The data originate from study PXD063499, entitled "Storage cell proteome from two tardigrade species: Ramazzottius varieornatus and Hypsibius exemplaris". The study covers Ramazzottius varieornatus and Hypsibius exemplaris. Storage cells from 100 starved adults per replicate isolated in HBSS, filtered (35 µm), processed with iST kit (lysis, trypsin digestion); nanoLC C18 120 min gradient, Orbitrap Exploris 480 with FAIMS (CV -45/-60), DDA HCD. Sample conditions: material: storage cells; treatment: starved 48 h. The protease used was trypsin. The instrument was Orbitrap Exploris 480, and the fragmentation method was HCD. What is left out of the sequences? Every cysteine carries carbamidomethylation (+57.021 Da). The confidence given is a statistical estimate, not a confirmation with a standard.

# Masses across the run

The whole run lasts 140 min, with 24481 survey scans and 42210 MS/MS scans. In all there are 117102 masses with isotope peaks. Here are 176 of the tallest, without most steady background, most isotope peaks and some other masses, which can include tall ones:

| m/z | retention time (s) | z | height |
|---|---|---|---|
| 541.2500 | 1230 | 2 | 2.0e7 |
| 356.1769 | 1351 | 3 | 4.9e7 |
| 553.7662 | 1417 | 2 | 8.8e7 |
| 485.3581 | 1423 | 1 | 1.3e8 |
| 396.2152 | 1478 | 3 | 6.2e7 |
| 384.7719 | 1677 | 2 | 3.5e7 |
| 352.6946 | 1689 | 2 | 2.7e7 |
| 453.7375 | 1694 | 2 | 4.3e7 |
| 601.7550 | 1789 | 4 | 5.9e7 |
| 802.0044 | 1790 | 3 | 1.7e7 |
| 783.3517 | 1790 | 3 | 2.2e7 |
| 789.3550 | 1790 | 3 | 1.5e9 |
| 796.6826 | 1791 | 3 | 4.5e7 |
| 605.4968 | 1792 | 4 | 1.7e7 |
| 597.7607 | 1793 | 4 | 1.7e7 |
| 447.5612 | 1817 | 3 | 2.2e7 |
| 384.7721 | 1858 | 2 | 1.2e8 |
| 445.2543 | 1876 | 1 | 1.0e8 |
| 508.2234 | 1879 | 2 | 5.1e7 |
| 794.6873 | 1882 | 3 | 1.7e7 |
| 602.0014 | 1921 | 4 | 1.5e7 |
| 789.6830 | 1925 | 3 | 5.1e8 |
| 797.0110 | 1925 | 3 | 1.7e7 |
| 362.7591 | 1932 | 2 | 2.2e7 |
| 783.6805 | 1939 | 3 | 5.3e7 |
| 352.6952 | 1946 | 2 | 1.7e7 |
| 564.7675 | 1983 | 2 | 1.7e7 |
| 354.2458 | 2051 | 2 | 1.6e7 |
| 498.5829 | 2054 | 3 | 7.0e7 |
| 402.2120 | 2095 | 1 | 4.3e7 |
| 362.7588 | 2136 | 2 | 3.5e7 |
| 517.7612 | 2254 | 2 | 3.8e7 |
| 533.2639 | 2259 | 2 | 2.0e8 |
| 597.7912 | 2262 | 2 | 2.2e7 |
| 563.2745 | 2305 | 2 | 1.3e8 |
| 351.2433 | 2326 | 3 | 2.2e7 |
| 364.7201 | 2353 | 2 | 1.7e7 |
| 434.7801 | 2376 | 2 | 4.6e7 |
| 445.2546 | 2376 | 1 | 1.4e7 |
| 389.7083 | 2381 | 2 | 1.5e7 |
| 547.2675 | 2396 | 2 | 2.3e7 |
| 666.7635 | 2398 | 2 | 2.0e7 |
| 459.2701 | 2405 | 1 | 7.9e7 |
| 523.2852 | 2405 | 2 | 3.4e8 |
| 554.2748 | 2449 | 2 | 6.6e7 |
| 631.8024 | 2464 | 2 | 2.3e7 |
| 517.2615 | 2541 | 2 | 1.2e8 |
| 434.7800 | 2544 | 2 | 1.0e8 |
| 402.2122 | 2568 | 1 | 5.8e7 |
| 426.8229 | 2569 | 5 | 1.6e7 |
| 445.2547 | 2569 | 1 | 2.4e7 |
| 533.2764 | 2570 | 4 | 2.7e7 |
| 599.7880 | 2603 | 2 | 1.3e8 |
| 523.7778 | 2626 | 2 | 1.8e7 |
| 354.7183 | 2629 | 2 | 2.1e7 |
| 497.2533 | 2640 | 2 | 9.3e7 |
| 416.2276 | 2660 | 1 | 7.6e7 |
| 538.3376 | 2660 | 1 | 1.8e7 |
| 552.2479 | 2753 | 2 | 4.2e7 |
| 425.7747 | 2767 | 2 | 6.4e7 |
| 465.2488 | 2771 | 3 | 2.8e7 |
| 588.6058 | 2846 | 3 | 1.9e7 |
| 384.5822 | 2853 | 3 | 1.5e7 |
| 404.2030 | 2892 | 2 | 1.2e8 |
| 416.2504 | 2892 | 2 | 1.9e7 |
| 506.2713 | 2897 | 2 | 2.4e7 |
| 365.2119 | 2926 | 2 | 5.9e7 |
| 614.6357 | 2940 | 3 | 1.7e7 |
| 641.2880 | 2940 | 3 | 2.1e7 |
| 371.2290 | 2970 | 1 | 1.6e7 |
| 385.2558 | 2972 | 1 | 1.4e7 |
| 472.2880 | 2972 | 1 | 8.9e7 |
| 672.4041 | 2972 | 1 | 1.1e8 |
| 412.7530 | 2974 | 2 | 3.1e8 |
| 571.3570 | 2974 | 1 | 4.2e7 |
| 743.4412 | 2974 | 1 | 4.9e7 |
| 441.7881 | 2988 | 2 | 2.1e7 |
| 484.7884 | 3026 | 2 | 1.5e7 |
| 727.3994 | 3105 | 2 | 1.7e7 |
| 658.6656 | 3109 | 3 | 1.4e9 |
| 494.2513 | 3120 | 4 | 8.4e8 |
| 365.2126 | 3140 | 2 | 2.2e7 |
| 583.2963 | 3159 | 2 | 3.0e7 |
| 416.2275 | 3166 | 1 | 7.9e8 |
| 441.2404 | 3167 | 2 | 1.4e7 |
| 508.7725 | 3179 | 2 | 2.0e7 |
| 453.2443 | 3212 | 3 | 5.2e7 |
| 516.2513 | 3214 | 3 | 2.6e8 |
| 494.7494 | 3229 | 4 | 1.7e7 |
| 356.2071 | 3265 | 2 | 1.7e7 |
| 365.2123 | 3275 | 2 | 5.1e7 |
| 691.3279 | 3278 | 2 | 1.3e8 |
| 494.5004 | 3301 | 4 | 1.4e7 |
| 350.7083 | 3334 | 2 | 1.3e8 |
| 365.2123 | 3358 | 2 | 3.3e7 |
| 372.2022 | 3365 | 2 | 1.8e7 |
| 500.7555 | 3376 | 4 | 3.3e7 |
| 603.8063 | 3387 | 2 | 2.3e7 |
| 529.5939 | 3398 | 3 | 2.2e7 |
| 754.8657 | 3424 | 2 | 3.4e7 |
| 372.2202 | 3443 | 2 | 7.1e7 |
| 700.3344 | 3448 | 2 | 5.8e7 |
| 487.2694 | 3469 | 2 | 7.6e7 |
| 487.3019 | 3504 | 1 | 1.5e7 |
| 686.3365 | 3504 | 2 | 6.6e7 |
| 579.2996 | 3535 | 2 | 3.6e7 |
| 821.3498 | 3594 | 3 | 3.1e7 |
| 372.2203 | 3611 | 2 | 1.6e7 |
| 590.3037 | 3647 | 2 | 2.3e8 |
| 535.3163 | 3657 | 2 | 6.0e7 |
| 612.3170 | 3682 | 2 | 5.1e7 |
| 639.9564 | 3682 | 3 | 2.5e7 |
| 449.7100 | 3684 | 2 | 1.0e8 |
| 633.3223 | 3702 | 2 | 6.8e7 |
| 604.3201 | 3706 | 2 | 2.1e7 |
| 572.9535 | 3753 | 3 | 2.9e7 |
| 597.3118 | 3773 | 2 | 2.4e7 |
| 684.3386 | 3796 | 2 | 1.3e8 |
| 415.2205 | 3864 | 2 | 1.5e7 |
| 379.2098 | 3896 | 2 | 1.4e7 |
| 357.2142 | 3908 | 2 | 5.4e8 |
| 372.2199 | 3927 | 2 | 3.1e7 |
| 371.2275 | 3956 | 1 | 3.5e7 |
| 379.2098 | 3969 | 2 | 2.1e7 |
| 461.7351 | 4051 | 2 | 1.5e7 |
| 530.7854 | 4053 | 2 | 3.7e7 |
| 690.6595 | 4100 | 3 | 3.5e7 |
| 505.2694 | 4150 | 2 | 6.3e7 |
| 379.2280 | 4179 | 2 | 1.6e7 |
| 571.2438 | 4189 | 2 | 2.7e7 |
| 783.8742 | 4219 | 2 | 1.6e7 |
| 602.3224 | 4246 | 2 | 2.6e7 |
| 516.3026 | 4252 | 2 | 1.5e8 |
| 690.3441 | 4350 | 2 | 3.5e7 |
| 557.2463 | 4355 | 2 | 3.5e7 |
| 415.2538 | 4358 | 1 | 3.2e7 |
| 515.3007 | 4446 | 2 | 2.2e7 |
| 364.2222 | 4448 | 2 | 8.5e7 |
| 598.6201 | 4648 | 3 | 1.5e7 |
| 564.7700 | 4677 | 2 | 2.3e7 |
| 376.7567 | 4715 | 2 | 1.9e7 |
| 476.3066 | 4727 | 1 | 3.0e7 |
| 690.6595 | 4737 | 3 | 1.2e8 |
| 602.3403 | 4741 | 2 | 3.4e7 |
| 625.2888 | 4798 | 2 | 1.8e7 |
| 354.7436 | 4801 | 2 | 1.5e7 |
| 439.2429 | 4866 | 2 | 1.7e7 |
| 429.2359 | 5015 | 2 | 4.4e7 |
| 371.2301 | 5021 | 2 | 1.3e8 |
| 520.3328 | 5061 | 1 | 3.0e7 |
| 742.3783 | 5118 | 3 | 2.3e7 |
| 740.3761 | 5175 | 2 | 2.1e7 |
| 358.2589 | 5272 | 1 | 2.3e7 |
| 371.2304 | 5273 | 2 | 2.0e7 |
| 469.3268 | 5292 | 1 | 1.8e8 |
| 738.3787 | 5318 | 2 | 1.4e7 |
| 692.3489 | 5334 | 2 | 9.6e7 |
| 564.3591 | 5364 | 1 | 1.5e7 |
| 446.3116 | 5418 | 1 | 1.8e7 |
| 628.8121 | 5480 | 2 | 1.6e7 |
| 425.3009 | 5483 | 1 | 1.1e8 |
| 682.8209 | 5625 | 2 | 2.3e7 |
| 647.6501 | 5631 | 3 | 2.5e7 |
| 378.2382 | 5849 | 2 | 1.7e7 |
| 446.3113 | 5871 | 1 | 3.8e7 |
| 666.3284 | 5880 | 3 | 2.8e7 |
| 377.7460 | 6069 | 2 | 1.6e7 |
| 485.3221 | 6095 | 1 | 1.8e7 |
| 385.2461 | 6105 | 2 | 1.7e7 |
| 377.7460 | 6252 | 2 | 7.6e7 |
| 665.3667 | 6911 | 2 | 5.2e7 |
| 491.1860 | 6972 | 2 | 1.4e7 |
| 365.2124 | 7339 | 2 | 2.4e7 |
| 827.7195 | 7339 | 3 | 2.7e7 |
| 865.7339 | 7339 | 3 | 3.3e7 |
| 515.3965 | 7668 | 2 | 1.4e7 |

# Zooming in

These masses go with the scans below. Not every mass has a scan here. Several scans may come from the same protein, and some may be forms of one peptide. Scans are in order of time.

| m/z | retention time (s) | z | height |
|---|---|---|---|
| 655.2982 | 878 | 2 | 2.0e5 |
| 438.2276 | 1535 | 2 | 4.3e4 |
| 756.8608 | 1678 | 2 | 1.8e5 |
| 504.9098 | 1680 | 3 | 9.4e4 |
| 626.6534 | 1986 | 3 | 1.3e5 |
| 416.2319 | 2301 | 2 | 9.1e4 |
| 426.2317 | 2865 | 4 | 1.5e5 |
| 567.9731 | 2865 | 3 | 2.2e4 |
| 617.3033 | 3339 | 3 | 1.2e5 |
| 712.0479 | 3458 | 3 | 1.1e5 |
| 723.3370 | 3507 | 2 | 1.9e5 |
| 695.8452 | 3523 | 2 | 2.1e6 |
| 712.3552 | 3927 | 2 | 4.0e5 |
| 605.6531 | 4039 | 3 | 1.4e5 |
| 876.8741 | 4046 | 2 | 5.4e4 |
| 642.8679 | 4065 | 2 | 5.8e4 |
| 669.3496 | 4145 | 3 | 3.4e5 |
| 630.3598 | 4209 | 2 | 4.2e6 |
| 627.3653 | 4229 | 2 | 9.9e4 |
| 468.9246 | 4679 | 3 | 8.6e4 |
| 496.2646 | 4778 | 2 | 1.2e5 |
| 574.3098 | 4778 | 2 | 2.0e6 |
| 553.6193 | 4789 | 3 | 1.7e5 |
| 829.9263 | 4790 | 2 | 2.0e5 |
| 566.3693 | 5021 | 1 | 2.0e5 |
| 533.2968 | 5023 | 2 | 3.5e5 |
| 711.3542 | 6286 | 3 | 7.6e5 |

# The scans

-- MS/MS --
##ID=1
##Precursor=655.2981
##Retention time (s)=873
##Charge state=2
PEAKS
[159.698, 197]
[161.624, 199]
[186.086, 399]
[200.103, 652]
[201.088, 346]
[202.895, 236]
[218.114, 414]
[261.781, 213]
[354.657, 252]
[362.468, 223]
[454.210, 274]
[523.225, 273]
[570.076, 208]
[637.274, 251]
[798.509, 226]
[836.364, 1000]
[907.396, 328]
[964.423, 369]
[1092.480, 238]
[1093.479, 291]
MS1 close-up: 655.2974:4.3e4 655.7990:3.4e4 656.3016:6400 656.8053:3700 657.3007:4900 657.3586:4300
Matched peaks:
218.114  y(2)
523.225  b(5)
637.274  b(6)
354.657  b(7)++
836.364  b(8)
907.396  b(9)
964.423  b(10)
1092.480  b(11)
200.103  y(2)-H2O
201.088  y(2)-NH3
186.086  int AN
1093.479  b(11) iso1
First choice: HADQANAQAGQQA
Reliability: very strong
Source protein: Glycine zipper domain-containing protein (BV898_14901, A0A9X6N9N8)

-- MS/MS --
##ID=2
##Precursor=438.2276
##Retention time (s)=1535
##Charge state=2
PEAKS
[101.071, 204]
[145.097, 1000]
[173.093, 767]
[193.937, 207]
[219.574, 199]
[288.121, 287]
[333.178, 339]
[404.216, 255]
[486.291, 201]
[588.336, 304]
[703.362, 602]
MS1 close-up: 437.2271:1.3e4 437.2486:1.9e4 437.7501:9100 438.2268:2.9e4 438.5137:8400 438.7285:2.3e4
Matched peaks:
333.178  y(3)
404.216  y(4)
588.336  y(6)
703.362  y(7)
173.093  b(2)
288.121  b(3)
145.097  a(2)
First choice: TADALAADK
Reliability: very strong
Source protein: Probable arginine--tRNA ligase, cytoplasmic (BV898_16649, A0A9X6RLP9)

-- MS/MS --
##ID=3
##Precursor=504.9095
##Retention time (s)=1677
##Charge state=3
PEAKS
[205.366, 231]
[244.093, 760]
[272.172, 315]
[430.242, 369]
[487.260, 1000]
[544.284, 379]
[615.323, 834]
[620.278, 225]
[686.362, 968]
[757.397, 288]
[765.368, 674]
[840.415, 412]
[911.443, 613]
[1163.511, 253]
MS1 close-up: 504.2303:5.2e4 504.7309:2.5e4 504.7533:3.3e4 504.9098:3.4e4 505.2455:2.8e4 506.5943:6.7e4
Matched peaks:
272.172  y(2)
430.242  y(4)
544.284  y(5)
615.323  y(6)
686.362  y(7)
757.397  y(8)
244.093  int DQ
First choice: ADQANANAAAANSAPR
Reliability: strong
Source protein: Glycine zipper domain-containing protein (BV898_14901, A0A9X6N9N8)

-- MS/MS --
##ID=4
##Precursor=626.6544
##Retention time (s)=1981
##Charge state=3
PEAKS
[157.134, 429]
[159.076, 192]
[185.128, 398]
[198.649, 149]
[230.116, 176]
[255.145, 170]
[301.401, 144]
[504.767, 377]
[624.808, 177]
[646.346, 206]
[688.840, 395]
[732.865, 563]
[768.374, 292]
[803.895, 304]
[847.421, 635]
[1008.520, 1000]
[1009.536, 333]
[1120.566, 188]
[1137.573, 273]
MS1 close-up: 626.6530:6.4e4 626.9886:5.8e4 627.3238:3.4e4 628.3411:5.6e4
Matched peaks:
646.346  y(6)
1008.520  y(9)
504.767  y(9)++
1137.573  y(10)
732.865  y(13)++
768.374  y(14)++
847.421  y(16)++
185.128  b(2)
803.895  b(16)++
255.145  y(2)-NH3
624.808  y(11)-NH3++
688.840  y(12)-NH3++
157.134  a(2)
159.076  int AS
230.116  int ASA
First choice: LASAAAQQEPHQSVTSPR
Reliability: strong
Source protein: carbonic anhydrase (BV898_01413, A0A1W0XBK4)

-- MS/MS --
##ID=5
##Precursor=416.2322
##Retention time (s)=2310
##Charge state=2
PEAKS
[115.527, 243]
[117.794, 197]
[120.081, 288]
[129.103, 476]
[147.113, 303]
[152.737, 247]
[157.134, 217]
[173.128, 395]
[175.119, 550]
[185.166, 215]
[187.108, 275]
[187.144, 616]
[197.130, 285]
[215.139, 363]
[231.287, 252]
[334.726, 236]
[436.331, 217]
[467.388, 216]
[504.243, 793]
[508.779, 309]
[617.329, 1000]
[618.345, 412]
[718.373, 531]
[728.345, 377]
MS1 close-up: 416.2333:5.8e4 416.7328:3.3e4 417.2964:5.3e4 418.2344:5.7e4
Matched peaks: no assignments
First choice: not identified

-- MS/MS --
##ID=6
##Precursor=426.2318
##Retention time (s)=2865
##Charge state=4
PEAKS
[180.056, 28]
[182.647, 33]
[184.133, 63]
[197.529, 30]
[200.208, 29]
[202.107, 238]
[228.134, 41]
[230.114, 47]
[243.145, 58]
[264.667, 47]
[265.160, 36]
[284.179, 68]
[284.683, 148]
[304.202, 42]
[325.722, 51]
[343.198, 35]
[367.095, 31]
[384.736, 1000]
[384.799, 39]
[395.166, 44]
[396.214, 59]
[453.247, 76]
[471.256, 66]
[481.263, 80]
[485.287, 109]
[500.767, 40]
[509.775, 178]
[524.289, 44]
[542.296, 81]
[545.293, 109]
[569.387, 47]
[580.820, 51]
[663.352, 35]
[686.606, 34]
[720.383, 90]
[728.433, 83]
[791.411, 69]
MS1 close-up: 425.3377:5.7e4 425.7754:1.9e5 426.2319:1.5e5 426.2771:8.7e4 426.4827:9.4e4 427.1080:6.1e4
Matched peaks:
663.352  y(5)
720.383  y(6)
791.411  y(7)
396.214  y(7)++
481.263  y(9)++
509.775  y(10)++
545.293  y(11)++
580.820  y(12)++
230.114  b(3)
343.198  b(4)
471.256  b(6)
542.296  b(7)
500.767  y(10)-H2O++
453.247  b(6)-H2O
524.289  b(7)-H2O
228.134  int GGL
395.166  int AGHE
First choice: TGALAGAAAGGLAGHEIHK
Reliability: very strong
Source protein: Glycine zipper domain-containing protein (BV898_14901, A0A9X6N9N8)

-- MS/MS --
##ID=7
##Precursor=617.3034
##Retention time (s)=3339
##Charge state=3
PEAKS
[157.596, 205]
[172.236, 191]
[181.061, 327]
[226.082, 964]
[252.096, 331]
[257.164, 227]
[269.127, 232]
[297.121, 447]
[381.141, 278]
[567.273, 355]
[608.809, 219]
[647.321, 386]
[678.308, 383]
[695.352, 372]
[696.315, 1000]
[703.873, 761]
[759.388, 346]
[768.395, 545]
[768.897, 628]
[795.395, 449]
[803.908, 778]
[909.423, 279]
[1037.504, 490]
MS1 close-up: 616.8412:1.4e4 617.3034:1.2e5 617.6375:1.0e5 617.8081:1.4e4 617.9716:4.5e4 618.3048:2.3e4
Matched peaks:
567.273  y(4)
696.315  y(5)
795.395  y(6)
909.423  y(7)
647.321  y(10)++
703.873  y(11)++
768.395  y(12)++
803.908  y(13)++
678.308  y(5)-H2O
759.388  y(12)-H2O++
226.082  b(2)-H2O
297.121  b(3)-H2O
695.352  b(6)-H2O
1037.504  b(9)-H2O
768.897  y(12)++ iso1
First choice: ENAEIRVENVEEYQK
Reliability: very strong
Source protein: T-complex protein 1 subunit eta (BV898_12780, A0A1W0WCJ6)

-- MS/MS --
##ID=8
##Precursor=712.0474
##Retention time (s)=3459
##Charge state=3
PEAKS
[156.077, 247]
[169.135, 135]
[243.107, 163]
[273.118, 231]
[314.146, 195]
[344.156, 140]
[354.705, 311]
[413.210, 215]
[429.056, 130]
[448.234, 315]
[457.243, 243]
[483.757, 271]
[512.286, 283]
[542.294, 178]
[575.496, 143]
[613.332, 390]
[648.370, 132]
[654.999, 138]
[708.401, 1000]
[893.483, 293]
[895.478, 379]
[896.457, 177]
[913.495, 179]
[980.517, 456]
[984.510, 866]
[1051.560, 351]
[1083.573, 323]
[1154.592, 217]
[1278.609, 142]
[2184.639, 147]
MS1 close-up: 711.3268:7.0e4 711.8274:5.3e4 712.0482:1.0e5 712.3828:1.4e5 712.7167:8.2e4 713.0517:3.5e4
Matched peaks:
156.077  y(1)
243.107  y(2)
314.146  y(3)
413.210  y(4)
512.286  y(5)
708.401  y(7)
354.705  y(7)++
893.483  y(9)
980.517  y(10)
1051.560  y(11)
613.332  b(6)
457.243  b(9)++
984.510  b(10)
1083.573  b(11)
542.294  b(11)++
895.478  b(9)-H2O
896.457  b(9)-NH3
448.234  b(9)-H2O++
483.757  b(10)-H2O++
273.118  int NSA
344.156  int ASGQ
First choice: KADQAVVNSAVASGQPVVVASH
Reliability: very strong
Source protein: Glycine zipper domain-containing protein (BV898_14901, A0A9X6N9N8)

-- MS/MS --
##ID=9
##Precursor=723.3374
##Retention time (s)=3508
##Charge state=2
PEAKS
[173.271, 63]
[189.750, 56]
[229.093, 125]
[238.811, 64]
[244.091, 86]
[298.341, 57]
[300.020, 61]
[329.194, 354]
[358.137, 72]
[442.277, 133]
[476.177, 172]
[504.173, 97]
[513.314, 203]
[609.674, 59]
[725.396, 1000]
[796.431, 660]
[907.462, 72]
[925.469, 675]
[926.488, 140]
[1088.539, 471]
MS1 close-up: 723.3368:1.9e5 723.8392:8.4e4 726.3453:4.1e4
Matched peaks:
329.194  y(3)
442.277  y(4)
513.314  y(5)
725.396  y(7)
796.431  y(8)
925.469  y(9)
1088.539  y(10)
229.093  b(3)
358.137  b(4)
907.462  y(9)-H2O
504.173  b(5)-NH3
244.091  int NE
First choice: GGNEYEAPDALPGR
Reliability: very strong
Source protein: T-complex protein 1 subunit eta (BV898_12780, A0A1W0WCJ6)

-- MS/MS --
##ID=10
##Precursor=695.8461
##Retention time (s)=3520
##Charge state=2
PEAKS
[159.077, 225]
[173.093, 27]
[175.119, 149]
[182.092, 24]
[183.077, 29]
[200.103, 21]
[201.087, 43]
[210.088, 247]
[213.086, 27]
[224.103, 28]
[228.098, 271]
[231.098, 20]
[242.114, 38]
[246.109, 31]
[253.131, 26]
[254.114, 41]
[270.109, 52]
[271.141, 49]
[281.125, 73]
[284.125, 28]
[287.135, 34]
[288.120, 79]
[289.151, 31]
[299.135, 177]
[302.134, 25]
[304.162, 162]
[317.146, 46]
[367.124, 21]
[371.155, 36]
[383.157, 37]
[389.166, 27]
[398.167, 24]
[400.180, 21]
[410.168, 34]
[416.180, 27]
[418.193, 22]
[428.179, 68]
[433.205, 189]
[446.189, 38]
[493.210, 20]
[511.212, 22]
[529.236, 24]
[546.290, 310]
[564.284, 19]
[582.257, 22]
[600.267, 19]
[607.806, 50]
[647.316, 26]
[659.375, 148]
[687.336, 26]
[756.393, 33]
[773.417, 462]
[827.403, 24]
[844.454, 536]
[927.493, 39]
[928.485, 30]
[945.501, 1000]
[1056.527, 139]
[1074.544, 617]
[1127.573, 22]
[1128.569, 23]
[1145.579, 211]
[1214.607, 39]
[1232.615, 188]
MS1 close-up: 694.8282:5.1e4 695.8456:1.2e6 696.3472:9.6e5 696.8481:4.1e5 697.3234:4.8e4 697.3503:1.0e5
Matched peaks:
175.119  y(1)
304.162  y(2)
433.205  y(3)
546.290  y(4)
659.375  y(5)
773.417  y(6)
844.454  y(7)
945.501  y(8)
1074.544  y(9)
1145.579  y(10)
1232.615  y(11)
159.077  b(2)
246.109  b(3)
317.146  b(4)
446.189  b(5)
287.135  y(2)-NH3
416.180  y(3)-NH3
756.393  y(6)-NH3
927.493  y(8)-H2O
1056.527  y(9)-H2O
1127.573  y(10)-H2O
564.284  y(10)-H2O++
1214.607  y(11)-H2O
607.806  y(11)-H2O++
228.098  b(3)-H2O
299.135  b(4)-H2O
428.179  b(5)-H2O
600.267  b(7)-H2O
289.151  a(4)
418.193  a(5)
687.336  parent-NH3++
173.093  int TA
183.077  int AE-H2O
201.087  int AE
213.086  int ET-H2O
231.098  int ET
270.109  int SAE-H2O
284.125  int AET-H2O
288.120  int SAE
302.134  int AET
389.166  int TSAE
1128.569  y(10)-H2O iso1
First choice: GTSAETANILEER
Reliability: very strong
Source protein: ATP synthase subunit alpha (BV898_16698, A0A9X6NMF4)

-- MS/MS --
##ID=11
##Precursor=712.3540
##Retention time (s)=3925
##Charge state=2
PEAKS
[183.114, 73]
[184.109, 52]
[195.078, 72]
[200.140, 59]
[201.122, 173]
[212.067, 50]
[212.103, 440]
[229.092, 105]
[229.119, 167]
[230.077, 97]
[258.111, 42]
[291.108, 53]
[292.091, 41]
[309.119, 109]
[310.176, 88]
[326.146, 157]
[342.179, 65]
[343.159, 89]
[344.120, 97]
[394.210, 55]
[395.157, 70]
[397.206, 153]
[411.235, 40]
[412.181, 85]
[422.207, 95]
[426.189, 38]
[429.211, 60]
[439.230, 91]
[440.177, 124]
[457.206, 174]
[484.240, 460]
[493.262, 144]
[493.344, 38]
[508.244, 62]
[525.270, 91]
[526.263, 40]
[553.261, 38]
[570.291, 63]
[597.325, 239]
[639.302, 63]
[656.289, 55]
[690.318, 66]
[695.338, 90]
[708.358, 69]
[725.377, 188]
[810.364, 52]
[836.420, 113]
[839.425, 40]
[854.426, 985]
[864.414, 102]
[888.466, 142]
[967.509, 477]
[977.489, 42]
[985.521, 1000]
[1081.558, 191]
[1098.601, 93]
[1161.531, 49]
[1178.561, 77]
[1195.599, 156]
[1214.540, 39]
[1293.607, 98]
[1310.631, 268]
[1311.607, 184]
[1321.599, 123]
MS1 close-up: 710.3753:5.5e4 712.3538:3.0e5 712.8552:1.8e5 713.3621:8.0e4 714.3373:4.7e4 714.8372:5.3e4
Matched peaks: no assignments
First choice: unassigned
Part of the spectrum fits: NPNLPPETVDSLK (2+, m/z 712.38): b(2) 212.103, b(3) 326.146, b(4) 439.230, y(8) 888.466, y(9) 985.521, y(10) 1098.601

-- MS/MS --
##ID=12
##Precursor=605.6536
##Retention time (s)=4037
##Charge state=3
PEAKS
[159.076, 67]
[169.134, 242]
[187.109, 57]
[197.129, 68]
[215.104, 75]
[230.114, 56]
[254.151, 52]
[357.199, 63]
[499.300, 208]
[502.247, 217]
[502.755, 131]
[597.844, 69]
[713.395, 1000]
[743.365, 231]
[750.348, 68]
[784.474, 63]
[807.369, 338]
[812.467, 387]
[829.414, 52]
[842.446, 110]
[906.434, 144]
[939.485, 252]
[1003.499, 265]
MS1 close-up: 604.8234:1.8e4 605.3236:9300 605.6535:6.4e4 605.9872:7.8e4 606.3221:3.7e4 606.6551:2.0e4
Matched peaks:
750.348  y(6)
807.369  y(7)
906.434  y(8)
1003.499  y(9)
502.247  y(9)++
499.300  b(5)
713.395  b(7)
357.199  b(7)++
812.467  b(8)
743.365  y(7)-CH4SO
784.474  a(8)
159.076  int TG
169.134  int VP-CO
187.109  int VD-CO
197.129  int VP
215.104  int VD
230.114  int TGA
254.151  int PVG
First choice: RTGAIVDVPVGEEM[+15.9949]LGR
Reliability: strong
Source protein: ATP synthase subunit alpha (BV898_16698, A0A9X6NMF4)

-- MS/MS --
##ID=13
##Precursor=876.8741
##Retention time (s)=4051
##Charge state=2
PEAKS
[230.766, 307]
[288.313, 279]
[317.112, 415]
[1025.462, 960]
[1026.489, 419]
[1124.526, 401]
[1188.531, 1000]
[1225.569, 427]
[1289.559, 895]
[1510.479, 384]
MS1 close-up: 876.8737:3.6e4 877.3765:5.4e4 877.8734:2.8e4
Matched peaks:
1025.462  y(9)
1188.531  y(10)
1289.559  y(11)
317.112  b(4)
1124.526  y(10)-CH4SO
1225.569  y(11)-CH4SO
First choice: SDGGFTYDTSDM[+15.9949]ATIR
Reliability: strong
Source protein: Probable arginine--tRNA ligase, cytoplasmic (BV898_16649, A0A9X6RLP9)

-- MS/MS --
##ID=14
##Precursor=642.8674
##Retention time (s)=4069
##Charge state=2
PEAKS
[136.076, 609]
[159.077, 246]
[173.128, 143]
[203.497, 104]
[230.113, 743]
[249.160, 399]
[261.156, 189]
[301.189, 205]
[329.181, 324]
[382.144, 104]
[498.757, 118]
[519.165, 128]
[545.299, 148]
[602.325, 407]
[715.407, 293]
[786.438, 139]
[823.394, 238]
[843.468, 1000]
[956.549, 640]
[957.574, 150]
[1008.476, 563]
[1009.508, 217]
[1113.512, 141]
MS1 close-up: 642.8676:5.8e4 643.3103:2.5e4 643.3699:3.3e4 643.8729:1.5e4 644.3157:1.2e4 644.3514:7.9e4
Matched peaks:
261.156  y(3)
545.299  y(7)
602.325  y(8)
715.407  y(9)
786.438  y(10)
843.468  y(11)
956.549  y(12)
159.077  b(2)
230.113  b(3)
329.181  b(4)
301.189  a(4)
First choice: TGAVLGALGGGAVGGK
Reliability: very strong
Source protein: Glycine zipper domain-containing protein (BV898_14901, A0A9X6N9N8)

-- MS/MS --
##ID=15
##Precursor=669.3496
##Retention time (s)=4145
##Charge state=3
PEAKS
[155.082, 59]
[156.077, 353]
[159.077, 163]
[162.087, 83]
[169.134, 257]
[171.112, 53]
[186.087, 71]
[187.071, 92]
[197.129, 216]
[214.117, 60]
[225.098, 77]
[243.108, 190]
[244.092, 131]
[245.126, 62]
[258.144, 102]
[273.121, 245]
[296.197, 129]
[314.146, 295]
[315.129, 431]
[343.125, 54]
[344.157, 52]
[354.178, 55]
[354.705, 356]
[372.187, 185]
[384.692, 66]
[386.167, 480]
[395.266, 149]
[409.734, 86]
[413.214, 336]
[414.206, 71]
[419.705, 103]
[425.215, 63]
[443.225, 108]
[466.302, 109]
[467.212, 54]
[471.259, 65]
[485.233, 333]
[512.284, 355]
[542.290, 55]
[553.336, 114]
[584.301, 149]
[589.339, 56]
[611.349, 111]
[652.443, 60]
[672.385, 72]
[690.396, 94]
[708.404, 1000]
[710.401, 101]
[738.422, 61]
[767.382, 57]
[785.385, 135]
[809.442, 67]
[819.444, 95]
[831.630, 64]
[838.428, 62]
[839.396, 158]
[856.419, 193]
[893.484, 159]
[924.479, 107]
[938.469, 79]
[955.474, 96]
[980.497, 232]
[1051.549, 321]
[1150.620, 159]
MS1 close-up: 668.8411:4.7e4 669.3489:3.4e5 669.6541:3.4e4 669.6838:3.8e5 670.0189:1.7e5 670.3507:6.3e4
Relative to scan 8, the neutral mass is about 128.09 Da lighter. Recurring here: scan 8's y(2), y(3), y(4), y(5), y(7), y(7)++, y(9) and y(11). Shifted by that mass: that scan's b(6) to 485.233 (b(5) here), b(10) to 856.419 (b(9) here), b(11) to 955.474 (b(10) here).
Matched peaks:
156.077  y(1)
243.108  y(2)
314.146  y(3)
413.214  y(4)
512.284  y(5)
611.349  y(6)
708.404  y(7)
354.705  y(7)++
893.484  y(9)
1051.549  y(11)
1150.620  y(12)
187.071  b(2)
315.129  b(3)
386.167  b(4)
485.233  b(5)
584.301  b(6)
785.385  b(8)
856.419  b(9)
955.474  b(10)
225.098  y(2)-H2O
690.396  y(7)-H2O
819.444  y(8)-NH3
409.734  y(8)-H2O++
839.396  b(9)-NH3
938.469  b(10)-NH3
159.077  a(2)
169.134  int PV-CO
171.112  int AV
186.087  int GQ
197.129  int PV
214.117  int VN
244.092  int DQ
258.144  int SAV
273.121  int NSA
296.197  int PVV
344.157  int ASGQ
372.187  int VNSA
395.266  int PVVV
466.302  int PVVVA
553.336  int PVVVAS
First choice: ADQAVVNSAVASGQPVVVASH
Reliability: very strong
Source protein: Glycine zipper domain-containing protein (BV898_14901, A0A9X6N9N8)

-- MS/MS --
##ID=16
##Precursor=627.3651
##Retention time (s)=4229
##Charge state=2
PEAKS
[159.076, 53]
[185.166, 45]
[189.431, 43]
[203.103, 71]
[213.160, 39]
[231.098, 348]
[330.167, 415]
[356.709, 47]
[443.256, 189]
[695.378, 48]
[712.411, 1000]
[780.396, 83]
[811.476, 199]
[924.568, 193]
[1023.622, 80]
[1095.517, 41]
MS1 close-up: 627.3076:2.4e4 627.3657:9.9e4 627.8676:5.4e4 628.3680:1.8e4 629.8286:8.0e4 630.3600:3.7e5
Matched peaks:
712.411  y(7)
356.709  y(7)++
811.476  y(8)
924.568  y(9)
1023.622  y(10)
231.098  b(2)
330.167  b(3)
443.256  b(4)
695.378  y(7)-NH3
203.103  a(2)
185.166  int VI-CO
213.160  int VI
First choice: TEVIVPAGNVRV
Reliability: strong
Source protein: Glycine zipper domain-containing protein (BV898_14901, A0A9X6N9N8)

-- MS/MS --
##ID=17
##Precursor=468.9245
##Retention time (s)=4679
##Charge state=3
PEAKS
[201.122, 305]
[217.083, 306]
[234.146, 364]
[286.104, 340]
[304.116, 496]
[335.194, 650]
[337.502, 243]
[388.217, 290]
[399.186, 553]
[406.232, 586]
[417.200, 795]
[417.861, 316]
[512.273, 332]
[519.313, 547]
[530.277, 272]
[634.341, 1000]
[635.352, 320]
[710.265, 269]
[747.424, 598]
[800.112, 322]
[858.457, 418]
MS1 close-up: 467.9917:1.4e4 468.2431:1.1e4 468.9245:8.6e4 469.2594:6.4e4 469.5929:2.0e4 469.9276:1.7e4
Matched peaks:
234.146  y(2)
335.194  y(3)
406.232  y(4)
519.313  y(5)
634.341  y(6)
747.424  y(7)
201.122  b(2)
417.200  b(4)
530.277  b(5)
388.217  y(4)-H2O
858.457  y(8)-NH3
399.186  b(4)-H2O
512.273  b(5)-H2O
217.083  int DT
286.104  int SDT-H2O
304.116  int SDT
First choice: ISDTIQLDIATSK
Reliability: very strong
Source protein: 40S ribosomal protein S4 (BV898_12653, A0A1W0WDA2)

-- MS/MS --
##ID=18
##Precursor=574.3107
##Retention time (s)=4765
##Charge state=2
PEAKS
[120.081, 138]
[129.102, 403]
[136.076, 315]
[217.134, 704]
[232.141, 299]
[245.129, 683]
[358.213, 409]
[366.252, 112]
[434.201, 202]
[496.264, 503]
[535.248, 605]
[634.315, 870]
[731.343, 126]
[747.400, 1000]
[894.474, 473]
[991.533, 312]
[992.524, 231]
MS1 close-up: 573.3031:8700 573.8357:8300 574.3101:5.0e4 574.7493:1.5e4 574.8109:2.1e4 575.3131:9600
Matched peaks:
232.141  y(2)
434.201  y(4)
535.248  y(5)
634.315  y(6)
747.400  y(7)
894.474  y(8)
991.533  y(9)
496.264  y(9)++
129.102  a(2)
217.134  int PF-CO
245.129  int PF
358.213  int PFL
120.081  immonium F
First choice: GVPFLVTSDGR
Reliability: very strong
Source protein: 40S ribosomal protein S4 (BV898_12653, A0A1W0WDA2)

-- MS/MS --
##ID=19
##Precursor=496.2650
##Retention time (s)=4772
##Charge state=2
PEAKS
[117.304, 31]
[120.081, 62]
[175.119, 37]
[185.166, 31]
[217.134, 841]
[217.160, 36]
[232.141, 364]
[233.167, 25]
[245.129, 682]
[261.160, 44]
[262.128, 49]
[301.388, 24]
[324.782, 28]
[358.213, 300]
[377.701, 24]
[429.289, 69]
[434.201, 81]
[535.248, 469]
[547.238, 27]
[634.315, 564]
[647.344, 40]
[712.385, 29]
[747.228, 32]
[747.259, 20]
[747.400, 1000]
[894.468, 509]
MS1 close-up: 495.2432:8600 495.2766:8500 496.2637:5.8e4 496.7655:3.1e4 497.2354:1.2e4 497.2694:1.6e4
Relative to scan 18, the neutral mass is about 156.09 Da lighter. The two peak together, so the shorter may have broken off the longer in the ion source. The peaks in common include that scan's y(2), y(4), y(5), y(6), y(7) and y(8).
Matched peaks:
175.119  y(1)
232.141  y(2)
434.201  y(4)
535.248  y(5)
634.315  y(6)
747.400  y(7)
894.468  y(8)
245.129  b(2)
358.213  b(3)
217.134  a(2)
233.167  int FL-CO
261.160  int FL
120.081  immonium F
First choice: PFLVTSDGR
Reliability: very strong
Source protein: 40S ribosomal protein S4 (BV898_12653, A0A1W0WDA2)

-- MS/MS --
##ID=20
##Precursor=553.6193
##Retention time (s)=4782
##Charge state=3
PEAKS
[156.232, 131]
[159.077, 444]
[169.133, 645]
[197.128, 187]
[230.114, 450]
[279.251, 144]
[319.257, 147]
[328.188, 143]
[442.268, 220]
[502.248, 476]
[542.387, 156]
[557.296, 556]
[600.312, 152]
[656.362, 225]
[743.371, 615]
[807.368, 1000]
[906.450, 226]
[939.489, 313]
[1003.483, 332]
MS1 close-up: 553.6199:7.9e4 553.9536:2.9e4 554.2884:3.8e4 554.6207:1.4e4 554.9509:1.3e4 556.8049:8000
Against scan 12, this peptide measures about 156.10 Da lighter. Shared peaks include that scan's y(7), y(9) and y(9)++. Shifted by that mass: scan 12's b(7) to 557.296 (b(6) here), b(8) to 656.362 (b(7) here).
Matched peaks:
807.368  y(7)
1003.483  y(9)
502.248  y(9)++
159.077  b(2)
230.114  b(3)
442.268  b(5)
557.296  b(6)
656.362  b(7)
743.371  y(7)-CH4SO
939.489  y(9)-CH4SO
169.133  int VP-CO
197.128  int VP
328.188  int IVD
First choice: TGAIVDVPVGEEM[+15.9949]LGR
Reliability: strong
Source protein: ATP synthase subunit alpha (BV898_16698, A0A9X6NMF4)

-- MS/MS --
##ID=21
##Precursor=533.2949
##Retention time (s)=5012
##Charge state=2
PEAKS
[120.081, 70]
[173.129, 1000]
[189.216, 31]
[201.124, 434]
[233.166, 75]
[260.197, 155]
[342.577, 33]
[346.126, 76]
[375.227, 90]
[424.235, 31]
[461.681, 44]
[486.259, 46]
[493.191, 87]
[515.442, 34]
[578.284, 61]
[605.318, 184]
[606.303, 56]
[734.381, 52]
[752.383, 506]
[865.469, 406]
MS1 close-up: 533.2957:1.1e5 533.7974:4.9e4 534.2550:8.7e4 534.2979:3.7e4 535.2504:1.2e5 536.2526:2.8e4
Matched peaks:
260.197  y(2)
375.227  y(3)
605.318  y(5)
752.383  y(6)
865.469  y(7)
201.124  b(2)
486.259  y(4)-H2O
734.381  y(6)-H2O
424.235  y(7)-H2O++
173.129  a(2)
346.126  int TED
493.191  int FTED
120.081  immonium F
First choice: SLIFTEDLK
Reliability: very strong
Source protein: Pentatricopeptide repeat-containing protein 2, mitochondrial (RvY_10965-1, A0A1D1VEL0, Ramazzottius varieornatus)

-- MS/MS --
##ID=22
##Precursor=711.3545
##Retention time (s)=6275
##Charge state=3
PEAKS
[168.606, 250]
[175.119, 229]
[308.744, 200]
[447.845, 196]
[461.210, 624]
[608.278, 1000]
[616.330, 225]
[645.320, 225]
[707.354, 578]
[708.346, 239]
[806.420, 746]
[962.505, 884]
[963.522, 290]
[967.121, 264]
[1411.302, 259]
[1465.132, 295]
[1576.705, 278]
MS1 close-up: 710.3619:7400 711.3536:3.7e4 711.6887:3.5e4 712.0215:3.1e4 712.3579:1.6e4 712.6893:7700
Matched peaks:
175.119  y(1)
461.210  y(4)
608.278  y(5)
707.354  y(6)
806.420  y(7)
962.505  y(9)
First choice: GM[+15.9949]ALNLEPDNVGVVVFGNDR
Reliability: strong
Source protein: ATP synthase subunit alpha (BV898_16698, A0A9X6NMF4)

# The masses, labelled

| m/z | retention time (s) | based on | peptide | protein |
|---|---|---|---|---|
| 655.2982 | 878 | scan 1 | HADQANAQAGQQA | Glycine zipper domain-containing protein (A0A9X6N9N8) |
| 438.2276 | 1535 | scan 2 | TADALAADK | Probable arginine--tRNA ligase, cytoplasmic (A0A9X6RLP9) |
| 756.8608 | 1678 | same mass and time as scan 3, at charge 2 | ADQANANAAAANSAPR | Glycine zipper domain-containing protein (A0A9X6N9N8) |
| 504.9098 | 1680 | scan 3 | ADQANANAAAANSAPR | Glycine zipper domain-containing protein (A0A9X6N9N8) |
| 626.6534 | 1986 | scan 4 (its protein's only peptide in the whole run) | LASAAAQQEPHQSVTSPR | carbonic anhydrase (A0A1W0XBK4) (rests on one peptide) |
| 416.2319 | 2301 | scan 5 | unknown | - |
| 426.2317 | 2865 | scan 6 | TGALAGAAAGGLAGHEIHK | Glycine zipper domain-containing protein (A0A9X6N9N8) |
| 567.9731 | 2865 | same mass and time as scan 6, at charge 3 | TGALAGAAAGGLAGHEIHK | Glycine zipper domain-containing protein (A0A9X6N9N8) |
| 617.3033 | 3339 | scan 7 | ENAEIRVENVEEYQK | T-complex protein 1 subunit eta (A0A1W0WCJ6) |
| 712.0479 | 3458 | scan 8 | KADQAVVNSAVASGQPVVVASH | Glycine zipper domain-containing protein (A0A9X6N9N8) |
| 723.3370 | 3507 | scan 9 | GGNEYEAPDALPGR | T-complex protein 1 subunit eta (A0A1W0WCJ6) |
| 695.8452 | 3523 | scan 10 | GTSAETANILEER | ATP synthase subunit alpha (A0A9X6NMF4) |
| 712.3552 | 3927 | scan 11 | unknown | - |
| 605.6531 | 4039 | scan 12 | RTGAIVDVPVGEEM[+15.9949]LGR | ATP synthase subunit alpha (A0A9X6NMF4) |
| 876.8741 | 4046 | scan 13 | SDGGFTYDTSDM[+15.9949]ATIR | Probable arginine--tRNA ligase, cytoplasmic (A0A9X6RLP9) |
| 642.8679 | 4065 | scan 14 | TGAVLGALGGGAVGGK | Glycine zipper domain-containing protein (A0A9X6N9N8) |
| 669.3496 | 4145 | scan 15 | ADQAVVNSAVASGQPVVVASH | Glycine zipper domain-containing protein (A0A9X6N9N8) |
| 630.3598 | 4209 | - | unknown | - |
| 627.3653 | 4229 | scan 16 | TEVIVPAGNVRV | Glycine zipper domain-containing protein (A0A9X6N9N8) |
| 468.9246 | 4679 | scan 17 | ISDTIQLDIATSK | 40S ribosomal protein S4 (A0A1W0WDA2) |
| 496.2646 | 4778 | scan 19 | PFLVTSDGR | 40S ribosomal protein S4 (A0A1W0WDA2) |
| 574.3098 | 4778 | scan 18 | GVPFLVTSDGR | 40S ribosomal protein S4 (A0A1W0WDA2) |
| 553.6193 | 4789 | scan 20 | TGAIVDVPVGEEM[+15.9949]LGR | ATP synthase subunit alpha (A0A9X6NMF4) |
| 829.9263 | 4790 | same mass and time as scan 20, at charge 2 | TGAIVDVPVGEEM[+15.9949]LGR | ATP synthase subunit alpha (A0A9X6NMF4) |
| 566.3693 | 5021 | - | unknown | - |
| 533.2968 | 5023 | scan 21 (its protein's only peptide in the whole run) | SLIFTEDLK | Pentatricopeptide repeat-containing protein 2, mitochondrial (A0A1D1VEL0) (rests on one peptide) |
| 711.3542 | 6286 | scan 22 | GM[+15.9949]ALNLEPDNVGVVVFGNDR | ATP synthase subunit alpha (A0A9X6NMF4) |

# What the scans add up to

- Scans 1, 3, 6, 8, 14, 15 and 16: 7 peptides of Glycine zipper domain-containing protein (BV898_14901, A0A9X6N9N8). These scans cover residues 34-68, 72-84, 141-152, 200-215 and 263-284 of its 284 residues.
- Scans 2 and 13: 2 peptides of Probable arginine--tRNA ligase, cytoplasmic (BV898_16649, A0A9X6RLP9). These scans cover residues 33-41 and 386-401 of its 669 residues.
- Scans 7 and 9: 2 peptides of T-complex protein 1 subunit eta (BV898_12780, A0A1W0WCJ6). These scans cover residues 252-266 and 526-539 of its 545 residues.
- Scans 10, 12, 20 and 22: 4 peptides of ATP synthase subunit alpha (BV898_16698, A0A9X6NMF4). These scans cover residues 48-60, 106-125 and 135-151 of its 555 residues.
- Scans 17, 18 and 19: 3 peptides of 40S ribosomal protein S4 (BV898_12653, A0A1W0WDA2). These scans cover residues 135-145 and 156-168 of its 262 residues.